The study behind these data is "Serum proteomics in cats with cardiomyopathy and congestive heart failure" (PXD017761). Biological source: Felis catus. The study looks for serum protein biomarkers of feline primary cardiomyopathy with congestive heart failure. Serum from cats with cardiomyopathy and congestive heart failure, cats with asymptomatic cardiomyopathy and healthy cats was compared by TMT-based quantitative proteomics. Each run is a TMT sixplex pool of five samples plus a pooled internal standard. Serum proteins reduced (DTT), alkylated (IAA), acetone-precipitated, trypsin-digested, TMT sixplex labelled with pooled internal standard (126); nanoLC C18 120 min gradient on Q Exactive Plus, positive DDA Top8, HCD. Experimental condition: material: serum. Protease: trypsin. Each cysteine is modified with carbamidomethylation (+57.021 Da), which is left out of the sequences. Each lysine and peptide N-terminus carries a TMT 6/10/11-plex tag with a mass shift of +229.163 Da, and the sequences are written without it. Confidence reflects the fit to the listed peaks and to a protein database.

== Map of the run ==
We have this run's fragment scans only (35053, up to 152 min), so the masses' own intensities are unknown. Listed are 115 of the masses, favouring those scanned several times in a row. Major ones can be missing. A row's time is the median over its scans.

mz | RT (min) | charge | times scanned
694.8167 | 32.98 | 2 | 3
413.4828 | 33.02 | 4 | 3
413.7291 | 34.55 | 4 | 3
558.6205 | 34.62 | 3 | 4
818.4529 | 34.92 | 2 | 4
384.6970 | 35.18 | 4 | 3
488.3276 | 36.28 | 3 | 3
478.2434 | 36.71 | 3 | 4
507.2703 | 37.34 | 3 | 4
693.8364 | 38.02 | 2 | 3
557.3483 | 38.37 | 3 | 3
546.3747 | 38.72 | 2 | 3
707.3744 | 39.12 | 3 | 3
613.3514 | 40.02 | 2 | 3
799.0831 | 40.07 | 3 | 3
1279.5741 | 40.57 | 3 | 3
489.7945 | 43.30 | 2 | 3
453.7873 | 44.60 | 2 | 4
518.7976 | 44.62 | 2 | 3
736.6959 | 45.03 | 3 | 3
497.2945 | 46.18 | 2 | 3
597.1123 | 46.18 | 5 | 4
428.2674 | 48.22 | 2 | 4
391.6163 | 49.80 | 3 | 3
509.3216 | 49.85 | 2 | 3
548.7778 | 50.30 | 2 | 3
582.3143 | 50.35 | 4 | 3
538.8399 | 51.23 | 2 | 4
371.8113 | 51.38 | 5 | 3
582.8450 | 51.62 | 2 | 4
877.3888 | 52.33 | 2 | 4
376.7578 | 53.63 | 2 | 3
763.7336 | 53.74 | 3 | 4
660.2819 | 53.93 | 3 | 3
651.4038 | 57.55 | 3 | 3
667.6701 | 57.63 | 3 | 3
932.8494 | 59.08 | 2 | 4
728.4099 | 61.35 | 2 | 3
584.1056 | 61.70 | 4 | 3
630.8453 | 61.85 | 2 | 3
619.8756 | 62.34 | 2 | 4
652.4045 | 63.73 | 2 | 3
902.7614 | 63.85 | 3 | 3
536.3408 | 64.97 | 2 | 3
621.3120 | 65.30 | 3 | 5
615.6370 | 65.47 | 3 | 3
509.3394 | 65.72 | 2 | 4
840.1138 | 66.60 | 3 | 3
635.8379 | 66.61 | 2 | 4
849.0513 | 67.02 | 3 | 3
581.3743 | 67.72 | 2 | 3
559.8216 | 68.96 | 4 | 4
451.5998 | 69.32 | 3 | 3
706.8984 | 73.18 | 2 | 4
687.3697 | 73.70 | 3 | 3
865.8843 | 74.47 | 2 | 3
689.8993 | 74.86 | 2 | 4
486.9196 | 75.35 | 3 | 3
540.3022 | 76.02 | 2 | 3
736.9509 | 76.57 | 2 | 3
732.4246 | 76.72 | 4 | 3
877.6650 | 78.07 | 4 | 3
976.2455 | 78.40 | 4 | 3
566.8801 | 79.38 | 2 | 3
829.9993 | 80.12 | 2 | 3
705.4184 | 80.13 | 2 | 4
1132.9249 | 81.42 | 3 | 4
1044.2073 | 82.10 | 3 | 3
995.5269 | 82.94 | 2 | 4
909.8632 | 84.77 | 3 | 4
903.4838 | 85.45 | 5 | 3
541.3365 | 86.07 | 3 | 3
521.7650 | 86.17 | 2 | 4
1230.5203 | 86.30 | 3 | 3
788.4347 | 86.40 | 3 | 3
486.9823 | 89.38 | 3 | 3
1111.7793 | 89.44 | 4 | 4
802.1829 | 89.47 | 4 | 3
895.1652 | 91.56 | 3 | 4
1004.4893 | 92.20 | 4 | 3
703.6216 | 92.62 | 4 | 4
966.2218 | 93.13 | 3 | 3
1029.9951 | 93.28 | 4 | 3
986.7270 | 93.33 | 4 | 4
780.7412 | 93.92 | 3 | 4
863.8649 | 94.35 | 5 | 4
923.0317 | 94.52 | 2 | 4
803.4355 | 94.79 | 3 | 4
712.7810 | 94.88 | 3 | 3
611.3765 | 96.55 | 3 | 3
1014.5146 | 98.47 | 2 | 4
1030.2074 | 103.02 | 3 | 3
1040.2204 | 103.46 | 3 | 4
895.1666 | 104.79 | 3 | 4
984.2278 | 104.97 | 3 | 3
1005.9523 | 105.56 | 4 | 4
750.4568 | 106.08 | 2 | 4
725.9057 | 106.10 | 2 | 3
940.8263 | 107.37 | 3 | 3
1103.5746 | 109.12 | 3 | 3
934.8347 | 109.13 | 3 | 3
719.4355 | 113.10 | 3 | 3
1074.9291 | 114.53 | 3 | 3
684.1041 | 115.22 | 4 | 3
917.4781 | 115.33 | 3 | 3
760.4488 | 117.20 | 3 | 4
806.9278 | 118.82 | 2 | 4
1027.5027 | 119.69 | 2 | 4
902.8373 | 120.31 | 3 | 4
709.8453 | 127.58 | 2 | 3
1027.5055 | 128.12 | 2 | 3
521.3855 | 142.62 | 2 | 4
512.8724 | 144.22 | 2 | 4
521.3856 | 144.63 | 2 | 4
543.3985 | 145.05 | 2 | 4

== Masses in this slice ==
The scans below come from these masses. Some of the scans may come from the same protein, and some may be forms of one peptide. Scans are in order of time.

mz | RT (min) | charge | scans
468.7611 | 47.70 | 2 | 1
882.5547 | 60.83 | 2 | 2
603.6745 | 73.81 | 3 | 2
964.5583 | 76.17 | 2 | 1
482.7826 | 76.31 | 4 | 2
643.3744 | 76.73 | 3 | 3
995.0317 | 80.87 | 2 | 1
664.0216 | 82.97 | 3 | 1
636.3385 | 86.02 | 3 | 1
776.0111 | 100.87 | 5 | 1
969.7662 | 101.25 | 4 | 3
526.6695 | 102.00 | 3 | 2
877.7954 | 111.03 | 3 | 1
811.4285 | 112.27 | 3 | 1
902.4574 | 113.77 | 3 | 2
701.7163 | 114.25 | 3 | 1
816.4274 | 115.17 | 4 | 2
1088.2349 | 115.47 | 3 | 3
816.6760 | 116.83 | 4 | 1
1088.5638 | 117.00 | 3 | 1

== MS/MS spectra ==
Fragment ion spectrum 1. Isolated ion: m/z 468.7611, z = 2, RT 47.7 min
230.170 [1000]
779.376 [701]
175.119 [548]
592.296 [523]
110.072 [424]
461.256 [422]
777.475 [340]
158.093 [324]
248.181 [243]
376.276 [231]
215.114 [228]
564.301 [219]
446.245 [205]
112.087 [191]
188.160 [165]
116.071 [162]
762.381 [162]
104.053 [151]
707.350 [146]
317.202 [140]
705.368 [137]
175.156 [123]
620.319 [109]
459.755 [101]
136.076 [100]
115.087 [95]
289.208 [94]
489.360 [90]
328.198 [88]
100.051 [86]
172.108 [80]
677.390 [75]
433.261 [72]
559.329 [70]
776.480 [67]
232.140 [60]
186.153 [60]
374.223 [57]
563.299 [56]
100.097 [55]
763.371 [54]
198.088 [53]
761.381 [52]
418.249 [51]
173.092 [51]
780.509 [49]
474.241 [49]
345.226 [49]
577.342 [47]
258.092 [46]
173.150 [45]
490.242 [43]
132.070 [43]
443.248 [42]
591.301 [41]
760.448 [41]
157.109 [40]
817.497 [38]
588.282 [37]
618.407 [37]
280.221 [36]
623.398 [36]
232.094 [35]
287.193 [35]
Proposed peptide: SGSMLGR
Certainty: very strong
Other contenders: none
Source protein: Inter-alpha-trypsin inhibitor heavy chain 4 (ITIH4, A0ABI7XZM6)
Ions assigned: y1 +R 175.119, y2 +G 232.140, y3 +L 345.226, y5 +SM 563.299, y6 +G 620.319, b1 +S 317.202, b2 +G 374.223, b3 +S 461.256, b4 +M 592.296, y1-H2O 157.109, y1-NH3 158.093, y2-NH3 215.114, y3-NH3 328.198, b3-H2O 443.248, a1 289.208, a3 433.261, a4 564.301, prec-H2O^2+ 459.755, Imm-M 104.053, Imm-R-NH3 112.087, tag ion 230.170

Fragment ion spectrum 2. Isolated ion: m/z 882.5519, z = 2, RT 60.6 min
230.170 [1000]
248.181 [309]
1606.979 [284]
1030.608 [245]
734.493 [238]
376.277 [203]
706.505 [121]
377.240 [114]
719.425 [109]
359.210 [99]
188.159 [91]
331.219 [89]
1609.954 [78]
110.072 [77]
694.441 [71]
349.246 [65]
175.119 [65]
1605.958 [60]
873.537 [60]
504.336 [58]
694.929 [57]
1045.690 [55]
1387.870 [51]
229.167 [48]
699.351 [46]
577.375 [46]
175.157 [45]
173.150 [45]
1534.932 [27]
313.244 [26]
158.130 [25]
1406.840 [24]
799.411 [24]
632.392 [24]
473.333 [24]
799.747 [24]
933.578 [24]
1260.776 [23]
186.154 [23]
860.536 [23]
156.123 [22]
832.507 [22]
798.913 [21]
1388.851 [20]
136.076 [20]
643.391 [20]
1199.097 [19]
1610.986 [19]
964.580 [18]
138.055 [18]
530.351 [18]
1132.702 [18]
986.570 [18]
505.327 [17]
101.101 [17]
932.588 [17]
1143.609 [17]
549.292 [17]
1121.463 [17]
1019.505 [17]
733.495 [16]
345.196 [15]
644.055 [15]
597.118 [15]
Proposed peptide: FKPTLSQQK
Certainty: very strong
Other contenders: none
Source protein: Inter-alpha-trypsin inhibitor heavy chain 4 (ITIH4, A0ABI7XZM6)
Ions assigned: y1 +K 376.277, y2 +Q 504.336, y3 +Q 632.392, y4 +S 719.425, y5 +L 832.507, y7 +PT 1030.608, y8 +K 1387.870, y8^2+ 694.441, b1 +F 377.240, b2 +K 734.493, b4 +PT 932.588, b5 +L 1045.690, b6 +S 1132.702, b7 +Q 1260.776, b8 +Q 1388.851, b8^2+ 694.929, a1 349.246, a2 706.505, prec-H2O^2+ 873.537, tag ion 230.170

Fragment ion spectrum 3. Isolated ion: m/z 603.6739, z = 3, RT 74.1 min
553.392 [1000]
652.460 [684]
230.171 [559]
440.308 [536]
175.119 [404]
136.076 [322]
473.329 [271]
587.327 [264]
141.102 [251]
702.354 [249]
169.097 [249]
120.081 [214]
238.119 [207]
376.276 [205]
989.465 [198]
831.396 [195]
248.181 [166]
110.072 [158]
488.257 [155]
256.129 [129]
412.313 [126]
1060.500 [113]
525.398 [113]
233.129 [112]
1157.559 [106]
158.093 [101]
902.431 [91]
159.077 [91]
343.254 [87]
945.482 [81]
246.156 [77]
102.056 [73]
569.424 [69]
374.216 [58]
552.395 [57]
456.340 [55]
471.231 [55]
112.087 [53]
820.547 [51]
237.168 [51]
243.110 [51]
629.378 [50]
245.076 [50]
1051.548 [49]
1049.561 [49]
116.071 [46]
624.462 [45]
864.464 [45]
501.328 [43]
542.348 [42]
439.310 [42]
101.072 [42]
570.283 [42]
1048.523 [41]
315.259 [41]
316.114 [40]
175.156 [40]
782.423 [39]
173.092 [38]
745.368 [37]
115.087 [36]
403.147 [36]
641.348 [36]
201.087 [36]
Proposed peptide: PLLVPASAEDVNQAR
Certainty: very strong
Other contenders: none
Source protein: Inter-alpha-trypsin inhibitor heavy chain 4 (ITIH4, A0ABI7XZM6)
Ions assigned: y1 +R 175.119, y2 +A 246.156, y3 +Q 374.216, y4 +N 488.257, y5 +V 587.327, y6 +D 702.354, y7 +E 831.396, y8 +A 902.431, y9 +S 989.465, y10 +A 1060.500, y11 +P 1157.559, b2 +PL 440.308, b3 +L 553.392, b4 +V 652.460, b6 +PA 820.547, y1-NH3 158.093, y4-NH3 471.231, a2 412.313, a3 525.398, a4 624.462, int(PA-CO) 141.102, int(AS) 159.077, int(PA) 169.097, int(AE-CO) 173.092, int(AE) 201.087, int(PAS-H2O) 238.119, int(NQ) 243.110, int(ED) 245.076, int(PAS) 256.129, int(AED) 316.114, int(SAED) 403.147, Imm-Q 101.072, Imm-E 102.056, Imm-R-NH3 112.087, tag ion 230.171

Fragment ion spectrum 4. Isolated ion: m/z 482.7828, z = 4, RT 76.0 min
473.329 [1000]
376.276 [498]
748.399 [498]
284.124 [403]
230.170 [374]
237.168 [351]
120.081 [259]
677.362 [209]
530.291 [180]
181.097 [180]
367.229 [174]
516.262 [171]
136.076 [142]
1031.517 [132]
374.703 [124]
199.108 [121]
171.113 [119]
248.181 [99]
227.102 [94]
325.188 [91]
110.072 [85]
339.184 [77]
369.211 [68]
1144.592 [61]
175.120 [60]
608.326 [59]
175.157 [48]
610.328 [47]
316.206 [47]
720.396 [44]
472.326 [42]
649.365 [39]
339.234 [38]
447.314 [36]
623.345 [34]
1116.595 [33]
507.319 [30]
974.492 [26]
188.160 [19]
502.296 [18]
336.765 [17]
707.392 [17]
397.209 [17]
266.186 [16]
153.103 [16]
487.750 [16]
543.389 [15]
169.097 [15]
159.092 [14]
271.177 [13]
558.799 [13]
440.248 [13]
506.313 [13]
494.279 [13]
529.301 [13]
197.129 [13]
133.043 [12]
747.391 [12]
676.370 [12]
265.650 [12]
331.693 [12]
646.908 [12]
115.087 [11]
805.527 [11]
Proposed peptide: HYFAPEGLPTIPK
Certainty: very strong
Other contenders: none
Source protein: Inter-alpha-trypsin inhibitor heavy chain 4 (ITIH4, A0ABI7XZM6)
Ions assigned: y1 +K 376.276, y2 +P 473.329, y2^2+ 237.168, b1 +H 367.229, b2 +Y 530.291, b2^2+ 265.650, b3 +F 677.362, b3^2+ 339.184, b4 +A 748.399, b4^2+ 374.703, b6 +PE 974.492, b6^2+ 487.750, b7 +G 1031.517, b7^2+ 516.262, b8 +L 1144.592, a1 339.234, a2 502.296, a3 649.365, int(AP) 169.097, int(GL) 171.113, int(PT-H2O) 181.097, int(PT) 199.108, int(PE) 227.102, int(PEG) 284.124, int(GLPT) 369.211, int(PEGL) 397.209, Imm-H 110.072, Imm-F 120.081, Imm-Y 136.076, tag ion 230.170

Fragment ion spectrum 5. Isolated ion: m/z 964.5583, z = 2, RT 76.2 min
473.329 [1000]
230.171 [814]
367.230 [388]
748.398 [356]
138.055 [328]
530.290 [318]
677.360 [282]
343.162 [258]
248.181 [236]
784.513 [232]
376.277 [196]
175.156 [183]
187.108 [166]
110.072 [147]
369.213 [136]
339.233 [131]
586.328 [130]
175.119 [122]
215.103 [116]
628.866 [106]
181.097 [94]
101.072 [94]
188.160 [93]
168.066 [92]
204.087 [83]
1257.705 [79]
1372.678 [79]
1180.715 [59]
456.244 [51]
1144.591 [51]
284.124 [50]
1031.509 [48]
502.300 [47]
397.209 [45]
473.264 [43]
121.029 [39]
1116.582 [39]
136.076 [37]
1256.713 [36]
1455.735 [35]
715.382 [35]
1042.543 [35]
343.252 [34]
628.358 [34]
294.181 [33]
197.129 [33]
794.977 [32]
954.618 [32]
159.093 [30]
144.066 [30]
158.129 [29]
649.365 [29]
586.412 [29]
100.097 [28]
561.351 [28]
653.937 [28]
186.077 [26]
The same neutral mass as scan 4, at another charge and at about the same time. The peaks in common include scan 4's b1, b2, b3, b4, b7, b8, y1 and y2.
Proposed peptide: HYFAPEGLPTIPK
Certainty: very strong
Other contenders: none
Source protein: Inter-alpha-trypsin inhibitor heavy chain 4 (ITIH4, A0ABI7XZM6)
Ions assigned: y1 +K 376.277, y2 +P 473.329, y3 +I 586.412, y5 +PT 784.513, y7 +GL 954.618, y9 +PE 1180.715, b1 +H 367.230, b2 +Y 530.290, b3 +F 677.360, b4 +A 748.398, b7 +PEG 1031.509, b8 +L 1144.591, a1 339.233, a2 502.300, a3 649.365, int(PEG) 284.124, int(GLPT) 369.213, int(PEGL) 397.209, Imm-H 110.072, Imm-Y 136.076, tag ion 230.171

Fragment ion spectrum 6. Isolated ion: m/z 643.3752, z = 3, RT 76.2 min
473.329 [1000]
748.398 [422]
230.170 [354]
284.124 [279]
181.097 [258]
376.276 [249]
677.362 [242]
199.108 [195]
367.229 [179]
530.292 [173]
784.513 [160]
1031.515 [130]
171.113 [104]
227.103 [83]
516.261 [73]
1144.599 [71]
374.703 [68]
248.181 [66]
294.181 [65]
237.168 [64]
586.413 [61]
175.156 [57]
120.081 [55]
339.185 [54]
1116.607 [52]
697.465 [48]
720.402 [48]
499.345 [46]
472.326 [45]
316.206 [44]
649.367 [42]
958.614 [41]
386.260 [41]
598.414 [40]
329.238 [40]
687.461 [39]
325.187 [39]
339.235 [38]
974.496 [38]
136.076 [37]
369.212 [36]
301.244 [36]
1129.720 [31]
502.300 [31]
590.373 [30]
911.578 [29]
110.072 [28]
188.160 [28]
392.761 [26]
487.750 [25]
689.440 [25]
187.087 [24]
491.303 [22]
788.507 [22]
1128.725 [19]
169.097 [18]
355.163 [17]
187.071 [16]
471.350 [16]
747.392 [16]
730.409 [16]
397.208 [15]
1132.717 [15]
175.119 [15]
Same neutral mass as scan 4, at another charge and at about the same time. Shared peaks include that scan's b6, b6^2+, b7, b7^2+, b8, y1, y2 and y2^2+.
Proposed peptide: HYFAPEGLPTIPK
Certainty: very strong
Other contenders: none
Source protein: Inter-alpha-trypsin inhibitor heavy chain 4 (ITIH4, A0ABI7XZM6)
Ions assigned: y1 +K 376.276, y2 +P 473.329, y2^2+ 237.168, y3 +I 586.413, y4 +T 687.461, y5 +P 784.513, y5^2+ 392.761, b1 +H 367.229, b2 +Y 530.292, b3 +F 677.362, b3^2+ 339.185, b4 +A 748.398, b4^2+ 374.703, b6 +PE 974.496, b6^2+ 487.750, b7 +G 1031.515, b7^2+ 516.261, b8 +L 1144.599, a1 339.235, a2 502.300, a3 649.367, a4 720.402, a8 1116.607, int(AP) 169.097, int(GL) 171.113, int(PT-H2O) 181.097, int(EG) 187.071, int(PT) 199.108, int(PE) 227.103, int(PEG) 284.124, int(APEG) 355.163, int(GLPT) 369.212, int(PEGL) 397.208, Imm-H 110.072, Imm-F 120.081, Imm-Y 136.076, tag ion 230.170

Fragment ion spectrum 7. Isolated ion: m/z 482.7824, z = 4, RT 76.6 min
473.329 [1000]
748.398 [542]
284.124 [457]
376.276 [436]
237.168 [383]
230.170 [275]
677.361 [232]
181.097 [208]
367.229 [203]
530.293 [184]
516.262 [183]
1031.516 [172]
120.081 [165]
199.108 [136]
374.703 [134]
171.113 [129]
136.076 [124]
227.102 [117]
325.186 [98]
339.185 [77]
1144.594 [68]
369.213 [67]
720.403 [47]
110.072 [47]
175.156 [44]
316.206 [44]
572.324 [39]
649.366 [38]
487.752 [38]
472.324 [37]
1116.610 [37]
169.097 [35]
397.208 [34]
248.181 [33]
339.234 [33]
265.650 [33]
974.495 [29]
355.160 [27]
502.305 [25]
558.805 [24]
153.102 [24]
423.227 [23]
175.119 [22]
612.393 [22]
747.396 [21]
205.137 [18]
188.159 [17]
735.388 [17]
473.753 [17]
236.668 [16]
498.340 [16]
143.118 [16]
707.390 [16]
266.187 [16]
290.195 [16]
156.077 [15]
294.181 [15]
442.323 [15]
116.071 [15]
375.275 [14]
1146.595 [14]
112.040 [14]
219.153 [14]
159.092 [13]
Same neutral mass as scan 5, at another charge and at about the same time. The peaks in common include scan 5's b1, b2, b3, b4, b7, b8, y1 and y2.
Proposed peptide: HYFAPEGLPTIPK
Certainty: very strong
Other contenders: none
Source protein: Inter-alpha-trypsin inhibitor heavy chain 4 (ITIH4, A0ABI7XZM6)
Ions assigned: y1 +K 376.276, y2 +P 473.329, y2^2+ 237.168, b1 +H 367.229, b2 +Y 530.293, b2^2+ 265.650, b3 +F 677.361, b3^2+ 339.185, b4 +A 748.398, b4^2+ 374.703, b5^2+ +P 423.227, b6 +E 974.495, b6^2+ 487.752, b7 +G 1031.516, b7^2+ 516.262, b8 +L 1144.594, a1 339.234, a3 649.366, a4 720.403, a8 1116.610, int(GL-CO) 143.118, int(AP) 169.097, int(GL) 171.113, int(PT-H2O) 181.097, int(PT) 199.108, int(PE) 227.102, int(PEG) 284.124, int(APEG) 355.160, int(GLPT) 369.213, int(PEGL) 397.208, Imm-H 110.072, Imm-F 120.081, Imm-Y 136.076, tag ion 230.170

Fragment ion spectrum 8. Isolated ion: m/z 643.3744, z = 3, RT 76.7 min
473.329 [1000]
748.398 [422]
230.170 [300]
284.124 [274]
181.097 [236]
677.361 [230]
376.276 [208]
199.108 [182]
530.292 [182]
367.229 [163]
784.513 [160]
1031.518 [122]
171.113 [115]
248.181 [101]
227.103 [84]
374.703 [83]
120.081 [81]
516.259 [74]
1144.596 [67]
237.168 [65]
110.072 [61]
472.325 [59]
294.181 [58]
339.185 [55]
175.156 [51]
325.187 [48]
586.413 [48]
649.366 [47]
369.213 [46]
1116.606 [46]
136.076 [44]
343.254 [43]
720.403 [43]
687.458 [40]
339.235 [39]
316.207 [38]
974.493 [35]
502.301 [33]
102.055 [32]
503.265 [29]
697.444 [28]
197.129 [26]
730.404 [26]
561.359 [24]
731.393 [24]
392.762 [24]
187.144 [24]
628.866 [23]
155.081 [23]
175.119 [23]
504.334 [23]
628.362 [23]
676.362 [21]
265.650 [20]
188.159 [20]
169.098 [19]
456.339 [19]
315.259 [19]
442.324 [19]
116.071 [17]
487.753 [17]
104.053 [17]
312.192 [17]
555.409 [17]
Same neutral mass as scan 5, at another charge. The peaks in common include scan 5's b3, b4, b7, b8, y1, y2, y3 and y5.
Proposed peptide: HYFAPEGLPTIPK
Certainty: very strong
Other contenders: none
Source protein: Inter-alpha-trypsin inhibitor heavy chain 4 (ITIH4, A0ABI7XZM6)
Ions assigned: y1 +K 376.276, y2 +P 473.329, y2^2+ 237.168, y3 +I 586.413, y4 +T 687.458, y5 +P 784.513, y5^2+ 392.762, b1 +H 367.229, b2 +Y 530.292, b2^2+ 265.650, b3 +F 677.361, b3^2+ 339.185, b4 +A 748.398, b4^2+ 374.703, b6 +PE 974.493, b6^2+ 487.753, b7 +G 1031.518, b7^2+ 516.259, b8 +L 1144.596, a1 339.235, a2 502.301, a3 649.366, a4 720.403, a8 1116.606, int(AP) 169.098, int(GL) 171.113, int(PT-H2O) 181.097, int(PT) 199.108, int(PE) 227.103, int(PEG) 284.124, int(LPT-H2O) 294.181, int(LPT) 312.192, int(GLPT) 369.213, Imm-E 102.055, Imm-H 110.072, Imm-F 120.081, Imm-Y 136.076, tag ion 230.170

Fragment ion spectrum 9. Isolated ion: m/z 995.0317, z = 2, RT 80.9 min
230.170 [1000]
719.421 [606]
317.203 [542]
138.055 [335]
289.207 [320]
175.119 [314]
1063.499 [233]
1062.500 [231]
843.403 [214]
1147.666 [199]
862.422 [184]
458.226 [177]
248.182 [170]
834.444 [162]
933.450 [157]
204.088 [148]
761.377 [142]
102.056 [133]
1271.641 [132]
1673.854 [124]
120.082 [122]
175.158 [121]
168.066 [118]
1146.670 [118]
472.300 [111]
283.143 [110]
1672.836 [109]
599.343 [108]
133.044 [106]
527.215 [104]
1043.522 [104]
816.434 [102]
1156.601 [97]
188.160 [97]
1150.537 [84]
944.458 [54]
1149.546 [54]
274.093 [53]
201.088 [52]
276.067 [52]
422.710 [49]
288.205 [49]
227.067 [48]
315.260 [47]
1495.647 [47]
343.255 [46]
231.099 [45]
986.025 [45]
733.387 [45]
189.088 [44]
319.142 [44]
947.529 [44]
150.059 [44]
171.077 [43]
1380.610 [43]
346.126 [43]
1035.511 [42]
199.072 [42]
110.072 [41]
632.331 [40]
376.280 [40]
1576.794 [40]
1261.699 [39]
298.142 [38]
Proposed peptide: SPGQEDTVLNGNFIIR
Certainty: very strong
Other contenders: none
Source protein: Inter-alpha-trypsin inhibitor heavy chain 4 (ITIH4, A0ABI7XZM6)
Ions assigned: y1 +R 175.119, y2 +I 288.205, y6 719.421, y10 1146.670, y11 +D 1261.699, y15 1672.836, b1 +S 317.203, b4 +PGQ 599.343, b6 +ED 843.403, b7 +T 944.458, b8 +V 1043.522, b9 +L 1156.601, y7-NH3 816.434, a1 289.207, prec-H2O^2+ 986.025, int(PGQ) 283.143, int(GNF) 319.142, int(EDT) 346.126, Imm-E 102.056, Imm-F 120.082, tag ion 230.170

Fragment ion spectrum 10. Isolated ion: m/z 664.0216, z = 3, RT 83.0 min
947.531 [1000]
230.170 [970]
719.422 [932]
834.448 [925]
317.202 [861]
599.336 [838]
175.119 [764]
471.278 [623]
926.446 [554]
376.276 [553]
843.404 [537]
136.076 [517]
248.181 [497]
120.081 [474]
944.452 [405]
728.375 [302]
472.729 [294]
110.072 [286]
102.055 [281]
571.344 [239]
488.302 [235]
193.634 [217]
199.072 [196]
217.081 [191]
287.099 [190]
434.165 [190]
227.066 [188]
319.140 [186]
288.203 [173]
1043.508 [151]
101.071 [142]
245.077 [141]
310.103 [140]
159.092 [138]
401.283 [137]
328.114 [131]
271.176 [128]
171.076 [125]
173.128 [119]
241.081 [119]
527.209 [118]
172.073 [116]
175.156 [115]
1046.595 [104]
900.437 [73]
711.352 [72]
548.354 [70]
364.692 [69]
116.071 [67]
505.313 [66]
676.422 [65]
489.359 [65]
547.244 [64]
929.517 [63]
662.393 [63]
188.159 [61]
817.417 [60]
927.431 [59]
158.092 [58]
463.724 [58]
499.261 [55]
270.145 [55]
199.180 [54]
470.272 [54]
Compared with scan 9, the neutral mass is about 0.99 Da heavier. The peaks in common include scan 9's b1, b4, b6, b7, b8, y1, y2 and y6.
Proposed peptide: SPGQEDTVLN(+0.98)GNFIIR
Certainty: very strong
Other contenders: none
Source protein: Inter-alpha-trypsin inhibitor heavy chain 4 (ITIH4, A0ABI7XZM6)
Ions assigned: y1 +R 175.119, y2 +I 288.203, y3 +I 401.283, y4 +F 548.354, y5 +N 662.393, y6 +G 719.422, y7 +N(+0.98) 834.448, y8 +L 947.531, y9 +V 1046.595, b1 +S 317.202, b3 +PG 471.278, b4 +Q 599.336, b5 +E 728.375, b6 +D 843.404, b7 +T 944.452, b8 +V 1043.508, y1-NH3 158.092, y2-NH3 271.176, y7-NH3 817.417, b5-NH3 711.352, b7-H2O 926.446, b7-NH3 927.431, a4 571.344, int(GN) 172.073, int(DT-H2O) 199.072, int(DT) 217.081, int(ED-H2O) 227.066, int(ED) 245.077, int(N(+0.98)GN) 287.099, int(GNF) 319.140, int(N(+0.98)GNF) 434.165, int(PGQED) 527.209, Imm-Q 101.071, Imm-E 102.055, Imm-F 120.081, tag ion 230.170

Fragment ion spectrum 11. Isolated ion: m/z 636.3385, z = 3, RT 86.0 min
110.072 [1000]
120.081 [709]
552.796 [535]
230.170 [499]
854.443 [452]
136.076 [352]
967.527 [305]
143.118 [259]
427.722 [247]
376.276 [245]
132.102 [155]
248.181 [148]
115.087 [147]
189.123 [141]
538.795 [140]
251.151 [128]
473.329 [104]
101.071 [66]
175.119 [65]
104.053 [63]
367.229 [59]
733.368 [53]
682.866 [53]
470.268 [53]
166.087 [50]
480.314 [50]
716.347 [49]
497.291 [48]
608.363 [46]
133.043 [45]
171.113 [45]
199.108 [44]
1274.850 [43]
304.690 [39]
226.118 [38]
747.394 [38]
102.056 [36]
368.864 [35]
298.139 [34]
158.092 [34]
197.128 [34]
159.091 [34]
Proposed peptide: HLQMDIHIFEPQGI
Certainty: very strong
Other contenders: none
Source protein: Inter-alpha-trypsin inhibitor heavy chain 4 (ITIH4, A0ABI7XZM6)
Ions assigned: y1 +I 132.102, y2 +G 189.123, b1 +H 367.229, b2 +L 480.314, b3^2+ +Q 304.690, b5 +MD 854.443, b5^2+ 427.722, b6 +I 967.527, b7^2+ +H 552.796, b9^2+ +IF 682.866, b10^2+ +E 747.394, y2-H2O 171.113, int(PQ) 226.118, int(IH) 251.151, Imm-Q 101.071, Imm-E 102.056, Imm-M 104.053, Imm-H 110.072, Imm-F 120.081, tag ion 230.170

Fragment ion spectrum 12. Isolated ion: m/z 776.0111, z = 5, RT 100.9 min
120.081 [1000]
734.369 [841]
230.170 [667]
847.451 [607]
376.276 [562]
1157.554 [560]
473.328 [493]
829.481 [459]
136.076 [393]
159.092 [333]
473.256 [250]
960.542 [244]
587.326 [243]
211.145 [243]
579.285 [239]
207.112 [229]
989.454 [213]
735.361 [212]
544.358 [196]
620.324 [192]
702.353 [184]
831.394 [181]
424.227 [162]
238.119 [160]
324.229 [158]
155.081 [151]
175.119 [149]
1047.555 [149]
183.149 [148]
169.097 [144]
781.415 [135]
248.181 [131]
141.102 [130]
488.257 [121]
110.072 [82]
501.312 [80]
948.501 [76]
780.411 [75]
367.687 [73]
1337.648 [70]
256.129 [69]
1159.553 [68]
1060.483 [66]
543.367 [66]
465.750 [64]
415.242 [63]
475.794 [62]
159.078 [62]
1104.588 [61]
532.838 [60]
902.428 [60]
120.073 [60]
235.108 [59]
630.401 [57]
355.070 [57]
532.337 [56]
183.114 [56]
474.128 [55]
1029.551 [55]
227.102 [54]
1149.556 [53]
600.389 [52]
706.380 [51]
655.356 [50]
Relative to scan 3, the neutral mass is about 2067.02 Da heavier. The peaks in common include that scan's y1, y4, y5, y6, y7, y8, y9 and y11.
Proposed peptide: DQFNLISFSGDATQWKPLLVPASAEDVNQAR
Certainty: very strong
Other contenders: none
Source protein: Inter-alpha-trypsin inhibitor heavy chain 4 (ITIH4, A0ABI7XZM6)
Ions assigned: y1 +R 175.119, y4 +NQA 488.257, y5 +V 587.326, y6 +D 702.353, y7 +E 831.394, y8 +A 902.428, y9 +S 989.454, y11 +PA 1157.554, y11^2+ 579.285, b2 +DQ 473.256, b3 +F 620.324, b4 +N 734.369, b5 +L 847.451, b6 +I 960.542, y15-H2O^2+ 781.415, b7-H2O 1029.551, int(PA-CO) 141.102, int(PA) 169.097, int(PL-CO) 183.149, int(SF-CO) 207.112, int(PL) 211.145, int(SF) 235.108, int(PAS-H2O) 238.119, int(PAS) 256.129, int(PLL) 324.229, Imm-F 120.081, Imm-W 159.092, tag ion 230.170

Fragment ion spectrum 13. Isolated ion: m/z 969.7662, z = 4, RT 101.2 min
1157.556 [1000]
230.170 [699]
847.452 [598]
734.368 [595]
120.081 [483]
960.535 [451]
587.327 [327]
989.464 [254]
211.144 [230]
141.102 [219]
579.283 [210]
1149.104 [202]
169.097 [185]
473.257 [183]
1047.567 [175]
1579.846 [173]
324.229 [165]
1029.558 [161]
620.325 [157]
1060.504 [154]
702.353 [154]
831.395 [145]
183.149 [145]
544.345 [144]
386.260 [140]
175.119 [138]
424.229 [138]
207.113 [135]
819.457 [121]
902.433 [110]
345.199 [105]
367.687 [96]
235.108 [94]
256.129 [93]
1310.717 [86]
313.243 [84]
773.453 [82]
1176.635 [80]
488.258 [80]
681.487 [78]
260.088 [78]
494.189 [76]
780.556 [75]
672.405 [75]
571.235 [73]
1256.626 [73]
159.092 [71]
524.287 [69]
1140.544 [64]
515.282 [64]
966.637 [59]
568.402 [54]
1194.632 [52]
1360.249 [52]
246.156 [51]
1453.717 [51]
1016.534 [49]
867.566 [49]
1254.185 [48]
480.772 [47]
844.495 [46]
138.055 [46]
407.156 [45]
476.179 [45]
The same neutral mass as scan 12, at another charge and at about the same time. Shared peaks include that scan's y4, y5, y6, y7, y8, y9, y11 and y11^2+.
Proposed peptide: DQFNLISFSGDATQWKPLLVPASAEDVNQAR
Certainty: very strong
Other contenders: none
Source protein: Inter-alpha-trypsin inhibitor heavy chain 4 (ITIH4, A0ABI7XZM6)
Ions assigned: y1 +R 175.119, y2 +A 246.156, y4 +NQ 488.258, y5 +V 587.327, y6 +D 702.353, y7 +E 831.395, y8 +A 902.433, y9 +S 989.464, y10 +A 1060.504, y11 +P 1157.556, y11^2+ 579.283, y12 +V 1256.626, y15 +PLL 1579.846, b1 +D 345.199, b2 +Q 473.257, b3 +F 620.325, b4 +N 734.368, b5 +L 847.452, b6 +I 960.535, b7 +S 1047.567, b8 +F 1194.632, b11 +SGD 1453.717, b16^2+ 1149.104, b19^2+ +PLL 1310.717, b20^2+ +V 1360.249, b7-H2O 1029.558, a5 819.457, int(PA-CO) 141.102, int(PA) 169.097, int(PL-CO) 183.149, int(SF-CO) 207.113, int(PL) 211.144, int(SF) 235.108, int(PAS) 256.129, int(SGD) 260.088, int(PLL) 324.229, int(FSGD) 407.156, int(WK) 544.345, int(KPL) 568.402, int(PASAED) 571.235, int(QWK) 672.405, int(KPLL) 681.487, int(TQWK) 773.453, Imm-F 120.081, Imm-W 159.092, tag ion 230.170

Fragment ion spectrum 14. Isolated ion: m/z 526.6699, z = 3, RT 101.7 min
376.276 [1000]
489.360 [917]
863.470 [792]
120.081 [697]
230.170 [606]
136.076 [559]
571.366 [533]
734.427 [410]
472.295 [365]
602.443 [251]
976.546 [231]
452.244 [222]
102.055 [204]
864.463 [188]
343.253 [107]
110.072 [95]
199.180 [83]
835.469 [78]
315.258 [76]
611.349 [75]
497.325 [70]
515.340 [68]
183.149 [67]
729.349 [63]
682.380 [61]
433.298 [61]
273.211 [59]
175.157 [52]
Proposed peptide: LEVYELLLK
Certainty: very strong
Other contenders: none
Source protein: Inter-alpha-trypsin inhibitor heavy chain 4 (ITIH4, A0ABI7XZM6)
Ions assigned: y1 +K 376.276, y2 +L 489.360, y3 +L 602.443, b1 +L 343.253, b2 +E 472.295, b3 +V 571.366, b4 +Y 734.427, b5 +E 863.470, b6 +L 976.546, a1 315.258, a5 835.469, Imm-E 102.055, Imm-Y 136.076, tag ion 230.170

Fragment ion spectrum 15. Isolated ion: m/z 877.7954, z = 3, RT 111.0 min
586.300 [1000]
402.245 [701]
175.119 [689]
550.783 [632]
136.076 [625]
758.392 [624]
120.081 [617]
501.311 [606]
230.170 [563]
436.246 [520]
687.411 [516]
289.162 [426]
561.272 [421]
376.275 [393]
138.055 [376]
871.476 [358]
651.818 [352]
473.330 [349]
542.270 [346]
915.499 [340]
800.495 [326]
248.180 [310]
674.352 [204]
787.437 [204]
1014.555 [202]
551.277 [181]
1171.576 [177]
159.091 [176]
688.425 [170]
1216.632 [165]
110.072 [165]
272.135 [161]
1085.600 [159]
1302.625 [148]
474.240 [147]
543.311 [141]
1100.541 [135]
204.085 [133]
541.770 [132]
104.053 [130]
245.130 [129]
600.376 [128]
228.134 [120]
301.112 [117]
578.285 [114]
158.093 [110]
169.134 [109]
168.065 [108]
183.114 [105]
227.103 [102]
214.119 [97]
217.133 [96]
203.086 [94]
Proposed peptide: AQGGTNINDAMLMAVQLLSNANR
Certainty: very strong
Other contenders: none
Source protein: Inter-alpha-trypsin inhibitor heavy chain 4 (ITIH4, A0ABI7XZM6)
Ions assigned: y1 +R 175.119, y2 +N 289.162, y4 +NA 474.240, y5 +S 561.272, y6 +L 674.352, y7 +L 787.437, y8 +Q 915.499, y9 +V 1014.555, y10 +A 1085.600, y11 +M 1216.632, b4 543.311, b6 +TN 758.392, b7 +I 871.476, b9 +ND 1100.541, b10 +A 1171.576, b11 +M 1302.625, y1-NH3 158.093, y2-NH3 272.135, int(NDA) 301.112, Imm-M 104.053, tag ion 230.170

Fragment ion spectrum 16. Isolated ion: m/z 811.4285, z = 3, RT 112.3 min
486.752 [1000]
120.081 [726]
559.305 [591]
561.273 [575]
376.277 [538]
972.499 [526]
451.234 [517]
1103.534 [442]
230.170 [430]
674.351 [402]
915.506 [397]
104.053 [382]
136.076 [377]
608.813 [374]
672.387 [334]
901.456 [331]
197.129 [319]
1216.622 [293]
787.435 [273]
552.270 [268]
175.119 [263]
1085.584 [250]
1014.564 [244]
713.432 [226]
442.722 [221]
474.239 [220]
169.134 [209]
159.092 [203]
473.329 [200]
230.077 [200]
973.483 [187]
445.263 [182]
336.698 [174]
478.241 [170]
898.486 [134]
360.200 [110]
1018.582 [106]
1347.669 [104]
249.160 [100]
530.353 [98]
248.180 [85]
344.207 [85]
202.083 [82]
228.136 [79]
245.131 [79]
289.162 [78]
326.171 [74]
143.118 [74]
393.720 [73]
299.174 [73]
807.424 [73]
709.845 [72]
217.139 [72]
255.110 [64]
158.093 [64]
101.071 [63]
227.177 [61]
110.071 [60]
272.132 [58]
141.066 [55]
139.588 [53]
Relative to scan 15, this peptide measures about 199.10 Da lighter. Shared peaks include scan 15's y1, y2, y4, y5, y6, y7, y8 and y9. Moved by the same mass: scan 15's b4 to 344.207 (b2 here), b6 to 559.305 (b4 here), b7 to 672.387 (b5 here), b9 to 901.456 (b7 here), b11 to 1103.534 (b9 here).
Proposed peptide: GGTNINDAMLMAVQLLSNANR
Certainty: very strong
Other contenders: none
Source protein: Inter-alpha-trypsin inhibitor heavy chain 4 (ITIH4, A0ABI7XZM6)
Ions assigned: y1 +R 175.119, y2 +N 289.162, y3 +A 360.200, y4 +N 474.239, y5 +S 561.273, y6 +L 674.351, y7 +L 787.435, y8 +Q 915.506, y9 +V 1014.564, b2 +GG 344.207, b3 +T 445.263, b4 +N 559.305, b5 +I 672.387, b7 +ND 901.456, b8 +A 972.499, b9 +M 1103.534, b10 +L 1216.622, b11 +M 1347.669, y1-NH3 158.093, y2-NH3 272.132, y8-NH3 898.486, int(SN) 202.083, int(ML-CO) 217.139, int(LL) 227.177, int(NI) 228.136, int(ND) 230.077, int(ML) 245.131, int(AVQ) 299.174, Imm-Q 101.071, Imm-M 104.053, tag ion 230.170

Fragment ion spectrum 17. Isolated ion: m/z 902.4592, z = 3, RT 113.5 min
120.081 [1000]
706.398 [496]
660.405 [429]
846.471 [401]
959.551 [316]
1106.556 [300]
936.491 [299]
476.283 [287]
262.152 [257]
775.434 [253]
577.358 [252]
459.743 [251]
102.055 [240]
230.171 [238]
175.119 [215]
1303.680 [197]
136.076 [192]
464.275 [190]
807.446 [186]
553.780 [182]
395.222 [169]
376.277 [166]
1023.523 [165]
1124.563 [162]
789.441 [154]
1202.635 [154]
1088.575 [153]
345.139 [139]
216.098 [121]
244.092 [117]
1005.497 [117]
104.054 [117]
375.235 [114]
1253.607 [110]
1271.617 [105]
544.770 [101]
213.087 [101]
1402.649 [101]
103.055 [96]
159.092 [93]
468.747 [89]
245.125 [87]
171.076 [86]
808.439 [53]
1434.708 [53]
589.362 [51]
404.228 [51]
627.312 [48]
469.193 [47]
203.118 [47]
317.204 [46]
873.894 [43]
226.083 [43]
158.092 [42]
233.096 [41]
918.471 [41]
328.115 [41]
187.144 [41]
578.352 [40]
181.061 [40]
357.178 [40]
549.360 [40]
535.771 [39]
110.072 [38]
Proposed peptide: SFLETESTFMTNELADALTISR
Certainty: very strong
Other contenders: none
Source protein: Inter-alpha-trypsin inhibitor heavy chain 4 (ITIH4, A0ABI7XZM6)
Ions assigned: y1 +R 175.119, y2 +S 262.152, y3 +I 375.235, y4 +T 476.283, y5 +L 589.362, y6 +A 660.405, y7 +D 775.434, y8 +A 846.471, y9 +L 959.551, y10 +E 1088.575, y11 +N 1202.635, y12 +T 1303.680, y13 +M 1434.708, b1 +S 317.204, b2 +F 464.275, b3 +L 577.358, b4 +E 706.398, b5 +T 807.446, b6 +E 936.491, b7 +S 1023.523, b8 +T 1124.563, b9 +F 1271.617, b10 +M 1402.649, y1-NH3 158.092, y2-NH3 245.125, b5-H2O 789.441, b6-H2O 918.471, b7-H2O 1005.497, b8-H2O 1106.556, b9-H2O 1253.607, a3 549.360, int(TN) 216.098, int(NE-H2O) 226.083, int(MT) 233.096, int(NE) 244.092, int(TNE) 345.139, int(NEL) 357.178, Imm-E 102.055, Imm-M 104.054, Imm-F 120.081, tag ion 230.171

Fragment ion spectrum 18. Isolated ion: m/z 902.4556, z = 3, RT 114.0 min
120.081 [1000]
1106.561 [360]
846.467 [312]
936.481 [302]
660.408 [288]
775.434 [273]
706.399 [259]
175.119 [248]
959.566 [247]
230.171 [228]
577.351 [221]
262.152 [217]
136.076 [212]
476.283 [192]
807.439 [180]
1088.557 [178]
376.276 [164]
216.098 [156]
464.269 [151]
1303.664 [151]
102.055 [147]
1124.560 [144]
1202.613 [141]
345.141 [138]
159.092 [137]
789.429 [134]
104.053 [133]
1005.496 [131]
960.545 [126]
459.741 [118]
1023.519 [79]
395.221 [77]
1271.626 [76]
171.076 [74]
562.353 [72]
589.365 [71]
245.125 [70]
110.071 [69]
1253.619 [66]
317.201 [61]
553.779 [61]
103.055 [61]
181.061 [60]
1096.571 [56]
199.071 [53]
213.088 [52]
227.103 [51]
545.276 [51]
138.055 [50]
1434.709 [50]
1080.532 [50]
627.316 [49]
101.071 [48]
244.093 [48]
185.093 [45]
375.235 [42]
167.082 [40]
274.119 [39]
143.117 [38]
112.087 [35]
The same precursor as scan 17. Recurring here: that scan's y4, y5, y6, y7, y8, y9, y12 and y13.
Proposed peptide: SFLETESTFMTNELADALTISR
Certainty: very strong
Other contenders: none
Source protein: Inter-alpha-trypsin inhibitor heavy chain 4 (ITIH4, A0ABI7XZM6)
Ions assigned: y1 +R 175.119, y2 +S 262.152, y3 +I 375.235, y4 +T 476.283, y5 +L 589.365, y6 +A 660.408, y7 +D 775.434, y8 +A 846.467, y9 +L 959.566, y12 +TNE 1303.664, y13 +M 1434.709, b1 +S 317.201, b2 +F 464.269, b3 +L 577.351, b4 +E 706.399, b5 +T 807.439, b6 +E 936.481, b7 +S 1023.519, b8 +T 1124.560, b9 +F 1271.626, y2-NH3 245.125, b5-H2O 789.429, b7-H2O 1005.496, b8-H2O 1106.561, b9-H2O 1253.619, a8 1096.571, int(TN) 216.098, int(NE) 244.093, int(TNE) 345.141, Imm-E 102.055, Imm-M 104.053, Imm-R-NH3 112.087, Imm-F 120.081, tag ion 230.171

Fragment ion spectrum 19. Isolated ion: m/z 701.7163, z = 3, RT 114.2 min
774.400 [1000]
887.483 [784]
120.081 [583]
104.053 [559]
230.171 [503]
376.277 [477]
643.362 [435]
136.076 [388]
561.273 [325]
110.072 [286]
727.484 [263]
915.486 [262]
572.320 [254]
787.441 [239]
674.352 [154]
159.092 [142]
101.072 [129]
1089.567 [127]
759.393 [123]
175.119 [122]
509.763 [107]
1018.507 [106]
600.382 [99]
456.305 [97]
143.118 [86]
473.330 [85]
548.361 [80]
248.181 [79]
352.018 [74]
Compared with scan 16, the neutral mass is about 329.14 Da lighter. Shared peaks include scan 16's y1, y5, y6, y7 and y8. Moved by the same mass: that scan's b7 to 572.320 (b3 here), b8 to 643.362 (b4 here), b9 to 774.400 (b5 here), b10 to 887.483 (b6 here).
Proposed peptide: INDAMLMAVQLLSNANR
Certainty: very strong
Other contenders: none
Source protein: Inter-alpha-trypsin inhibitor heavy chain 4 (ITIH4, A0ABI7XZM6)
Ions assigned: y1 +R 175.119, y5 561.273, y6 +L 674.352, y7 +L 787.441, y8 +Q 915.486, b3 +IND 572.320, b4 +A 643.362, b5 +M 774.400, b6 +L 887.483, b7 +M 1018.507, b8 +A 1089.567, Imm-Q 101.072, Imm-M 104.053, tag ion 230.171

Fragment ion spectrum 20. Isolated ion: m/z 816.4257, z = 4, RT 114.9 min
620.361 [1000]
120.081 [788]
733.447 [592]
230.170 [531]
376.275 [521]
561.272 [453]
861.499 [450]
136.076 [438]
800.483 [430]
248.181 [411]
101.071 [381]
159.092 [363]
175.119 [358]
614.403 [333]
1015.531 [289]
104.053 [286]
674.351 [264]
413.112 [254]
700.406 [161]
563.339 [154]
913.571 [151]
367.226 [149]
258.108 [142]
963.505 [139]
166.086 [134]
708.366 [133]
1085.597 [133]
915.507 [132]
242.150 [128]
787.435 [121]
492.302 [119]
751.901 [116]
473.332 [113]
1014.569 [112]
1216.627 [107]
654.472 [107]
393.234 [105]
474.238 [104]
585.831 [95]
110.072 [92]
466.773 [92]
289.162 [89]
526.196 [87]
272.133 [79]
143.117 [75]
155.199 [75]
Relative to scan 15, this peptide measures about 631.31 Da heavier. The peaks in common include scan 15's y4, y5, y6, y7, y8, y9, y10 and y11.
Proposed peptide: YVAGIQAQGGTNINDAMLMAVQLLSNANR
Certainty: very strong
Other contenders: none
Source protein: Inter-alpha-trypsin inhibitor heavy chain 4 (ITIH4, A0ABI7XZM6)
Ions assigned: y1 +R 175.119, y2 +N 289.162, y4 +NA 474.238, y5 +S 561.272, y6 +L 674.351, y7 +L 787.435, y8 +Q 915.507, y9 +V 1014.569, y10 +A 1085.597, y11 +M 1216.627, b1 +Y 393.234, b2 +V 492.302, b3 +A 563.339, b4 +G 620.361, b5 +I 733.447, b6 +Q 861.499, y2-NH3 272.133, int(IQ) 242.150, Imm-Q 101.071, Imm-M 104.053, Imm-Y 136.076, tag ion 230.170

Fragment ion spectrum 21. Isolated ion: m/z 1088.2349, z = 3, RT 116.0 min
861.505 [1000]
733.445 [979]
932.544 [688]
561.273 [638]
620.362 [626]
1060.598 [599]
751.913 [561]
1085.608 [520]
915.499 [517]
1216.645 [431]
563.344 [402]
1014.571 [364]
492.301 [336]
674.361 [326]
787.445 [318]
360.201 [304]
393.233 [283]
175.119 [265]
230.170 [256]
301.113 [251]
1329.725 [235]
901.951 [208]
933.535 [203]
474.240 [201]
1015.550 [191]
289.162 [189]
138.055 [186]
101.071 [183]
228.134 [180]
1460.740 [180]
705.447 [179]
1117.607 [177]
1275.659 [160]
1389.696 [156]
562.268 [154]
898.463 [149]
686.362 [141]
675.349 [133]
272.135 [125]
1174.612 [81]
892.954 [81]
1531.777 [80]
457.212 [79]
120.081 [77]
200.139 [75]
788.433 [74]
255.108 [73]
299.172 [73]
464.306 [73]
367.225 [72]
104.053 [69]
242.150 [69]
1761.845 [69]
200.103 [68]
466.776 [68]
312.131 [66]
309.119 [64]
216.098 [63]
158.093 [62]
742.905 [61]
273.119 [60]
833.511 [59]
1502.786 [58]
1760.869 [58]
Same neutral mass as scan 20, at another charge. Recurring here: scan 20's y4, y5, y6, y7, y8, y9, y10 and y11.
Proposed peptide: YVAGIQAQGGTNINDAMLMAVQLLSNANR
Certainty: very strong
Other contenders: none
Source protein: Inter-alpha-trypsin inhibitor heavy chain 4 (ITIH4, A0ABI7XZM6)
Ions assigned: y1 +R 175.119, y2 +N 289.162, y3 +A 360.201, y4 +N 474.240, y5 +S 561.273, y6 +L 674.361, y7 +L 787.445, y8 +Q 915.499, y9 +V 1014.571, y10 +A 1085.608, y11 +M 1216.645, y12 +L 1329.725, y16 1760.869, b1 +Y 393.233, b2 +V 492.301, b3 +A 563.344, b4 +G 620.362, b5 +I 733.445, b6 +Q 861.505, b7 +A 932.544, b8 +Q 1060.598, b9 +G 1117.607, y1-NH3 158.093, y2-NH3 272.135, y4-NH3 457.212, y8-NH3 898.463, a2 464.306, a5 705.447, a6 833.511, int(QA) 200.103, int(NI-CO) 200.139, int(TN) 216.098, int(NI) 228.134, int(IQ) 242.150, int(GTN-H2O) 255.108, int(GTN) 273.119, int(GIQ) 299.172, int(NDA) 301.113, Imm-Q 101.071, Imm-M 104.053, tag ion 230.170

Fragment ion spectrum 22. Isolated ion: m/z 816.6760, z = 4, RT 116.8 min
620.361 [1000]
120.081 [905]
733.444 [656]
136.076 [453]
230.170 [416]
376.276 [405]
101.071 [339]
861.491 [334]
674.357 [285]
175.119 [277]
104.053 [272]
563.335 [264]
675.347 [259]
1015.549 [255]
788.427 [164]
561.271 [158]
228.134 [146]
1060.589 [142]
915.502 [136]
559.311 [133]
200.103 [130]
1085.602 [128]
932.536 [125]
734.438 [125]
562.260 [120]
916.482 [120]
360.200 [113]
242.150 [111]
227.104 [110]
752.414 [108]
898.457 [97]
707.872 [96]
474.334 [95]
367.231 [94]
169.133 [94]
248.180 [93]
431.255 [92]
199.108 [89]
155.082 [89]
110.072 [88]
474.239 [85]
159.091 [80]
Proposed peptide: YVAGIQAQGGTN(+0.98)INDAMLMAVQLLSNANR
Certainty: very weak
Other contenders: YVAGIQAQGGTNIN(+0.98)DAMLMAVQLLSNANR, very weak
Source protein: Inter-alpha-trypsin inhibitor heavy chain 4 (ITIH4, A0ABI7XZM6), if the peptide is right
Ions assigned (first sequence): y1 +R 175.119, y3 +AN 360.200, y4 +N 474.239, y5 +S 561.271, y6 +L 674.357, y8 +QL 915.502, y10 +AV 1085.602, b3 +YVA 563.335, b4 +G 620.361, b5 +I 733.444, b6 +Q 861.491, b7 +A 932.536, b8 +Q 1060.589, y8-NH3 898.457, int(QA) 200.103, int(IN) 228.134, int(IQ) 242.150, Imm-Q 101.071, Imm-M 104.053, Imm-Y 136.076, tag ion 230.170

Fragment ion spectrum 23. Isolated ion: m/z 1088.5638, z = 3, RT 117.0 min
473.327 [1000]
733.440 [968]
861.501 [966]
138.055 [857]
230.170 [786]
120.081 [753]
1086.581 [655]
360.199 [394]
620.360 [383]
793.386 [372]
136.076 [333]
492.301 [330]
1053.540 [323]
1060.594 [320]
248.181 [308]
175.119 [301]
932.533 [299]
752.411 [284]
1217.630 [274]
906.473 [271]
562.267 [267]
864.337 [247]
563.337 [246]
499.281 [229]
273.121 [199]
Against scan 21, the neutral mass is about 0.99 Da heavier. The peaks in common include that scan's b3, b4, b5, b6, b7, b8, y1 and y3. Shifted by that mass: that scan's y10 to 1086.581, y11 to 1217.630.
Proposed peptide: YVAGIQAQGGTNINDAMLMAVQLLSN(+0.98)ANR
Certainty: moderate
Other contenders: YVAGIQAQGGTNINDAMLMAVQLLSNAN(+0.98)R, very weak
Source protein: Inter-alpha-trypsin inhibitor heavy chain 4 (ITIH4, A0ABI7XZM6)
Ions assigned (first sequence): y1 +R 175.119, y3 +AN 360.199, y10 1086.581, y11 +M 1217.630, b2 +YV 492.301, b3 +A 563.337, b4 +G 620.360, b5 +I 733.440, b6 +Q 861.501, b7 +A 932.533, b8 +Q 1060.594, y5-NH3^2+ 273.121, y9-H2O^2+ 499.281, Imm-Y 136.076, tag ion 230.170

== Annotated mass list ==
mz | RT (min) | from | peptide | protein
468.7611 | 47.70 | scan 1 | SGSMLGR | ITIH4
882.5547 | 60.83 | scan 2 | FKPTLSQQK | ITIH4
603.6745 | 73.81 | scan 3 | PLLVPASAEDVNQAR | ITIH4
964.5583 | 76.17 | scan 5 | HYFAPEGLPTIPK | ITIH4
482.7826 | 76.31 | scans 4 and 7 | HYFAPEGLPTIPK | ITIH4
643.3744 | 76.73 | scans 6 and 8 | HYFAPEGLPTIPK | ITIH4
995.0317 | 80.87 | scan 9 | SPGQEDTVLNGNFIIR | ITIH4
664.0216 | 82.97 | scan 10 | SPGQEDTVLN(+0.98)GNFIIR | ITIH4
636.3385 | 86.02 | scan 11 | HLQMDIHIFEPQGI | ITIH4
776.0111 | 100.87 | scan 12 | DQFNLISFSGDATQWKPLLVPASAEDVNQAR | ITIH4
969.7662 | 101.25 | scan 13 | DQFNLISFSGDATQWKPLLVPASAEDVNQAR | ITIH4
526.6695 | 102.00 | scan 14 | LEVYELLLK | ITIH4
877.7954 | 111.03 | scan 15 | AQGGTNINDAMLMAVQLLSNANR | ITIH4
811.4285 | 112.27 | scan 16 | GGTNINDAMLMAVQLLSNANR | ITIH4
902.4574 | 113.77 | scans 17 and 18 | SFLETESTFMTNELADALTISR | ITIH4
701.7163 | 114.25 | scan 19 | INDAMLMAVQLLSNANR | ITIH4
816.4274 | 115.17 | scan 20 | YVAGIQAQGGTNINDAMLMAVQLLSNANR | ITIH4
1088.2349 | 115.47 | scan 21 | YVAGIQAQGGTNINDAMLMAVQLLSNANR | ITIH4
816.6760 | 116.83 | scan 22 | YVAGIQAQGGTN(+0.98)INDAMLMAVQLLSNANR (only a guess) | ITIH4, if the peptide is right
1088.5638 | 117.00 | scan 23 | YVAGIQAQGGTNINDAMLMAVQLLSN(+0.98)ANR (site uncertain) | ITIH4

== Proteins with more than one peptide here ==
- Scans 1, 2, 3, 4, 5, 6, 7, 8, 9, 10, 11, 12, 13, 14, 15, 16, 17, 18, 19, 20, 21 and 23: 13 peptides of Inter-alpha-trypsin inhibitor heavy chain 4 (ITIH4, A0ABI7XZM6). These scans cover residues 209-217, 226-261, 270-294, 315-327, 336-342, 362-392 and 394-422 of its 988 residues. Scan 22 may belong here too.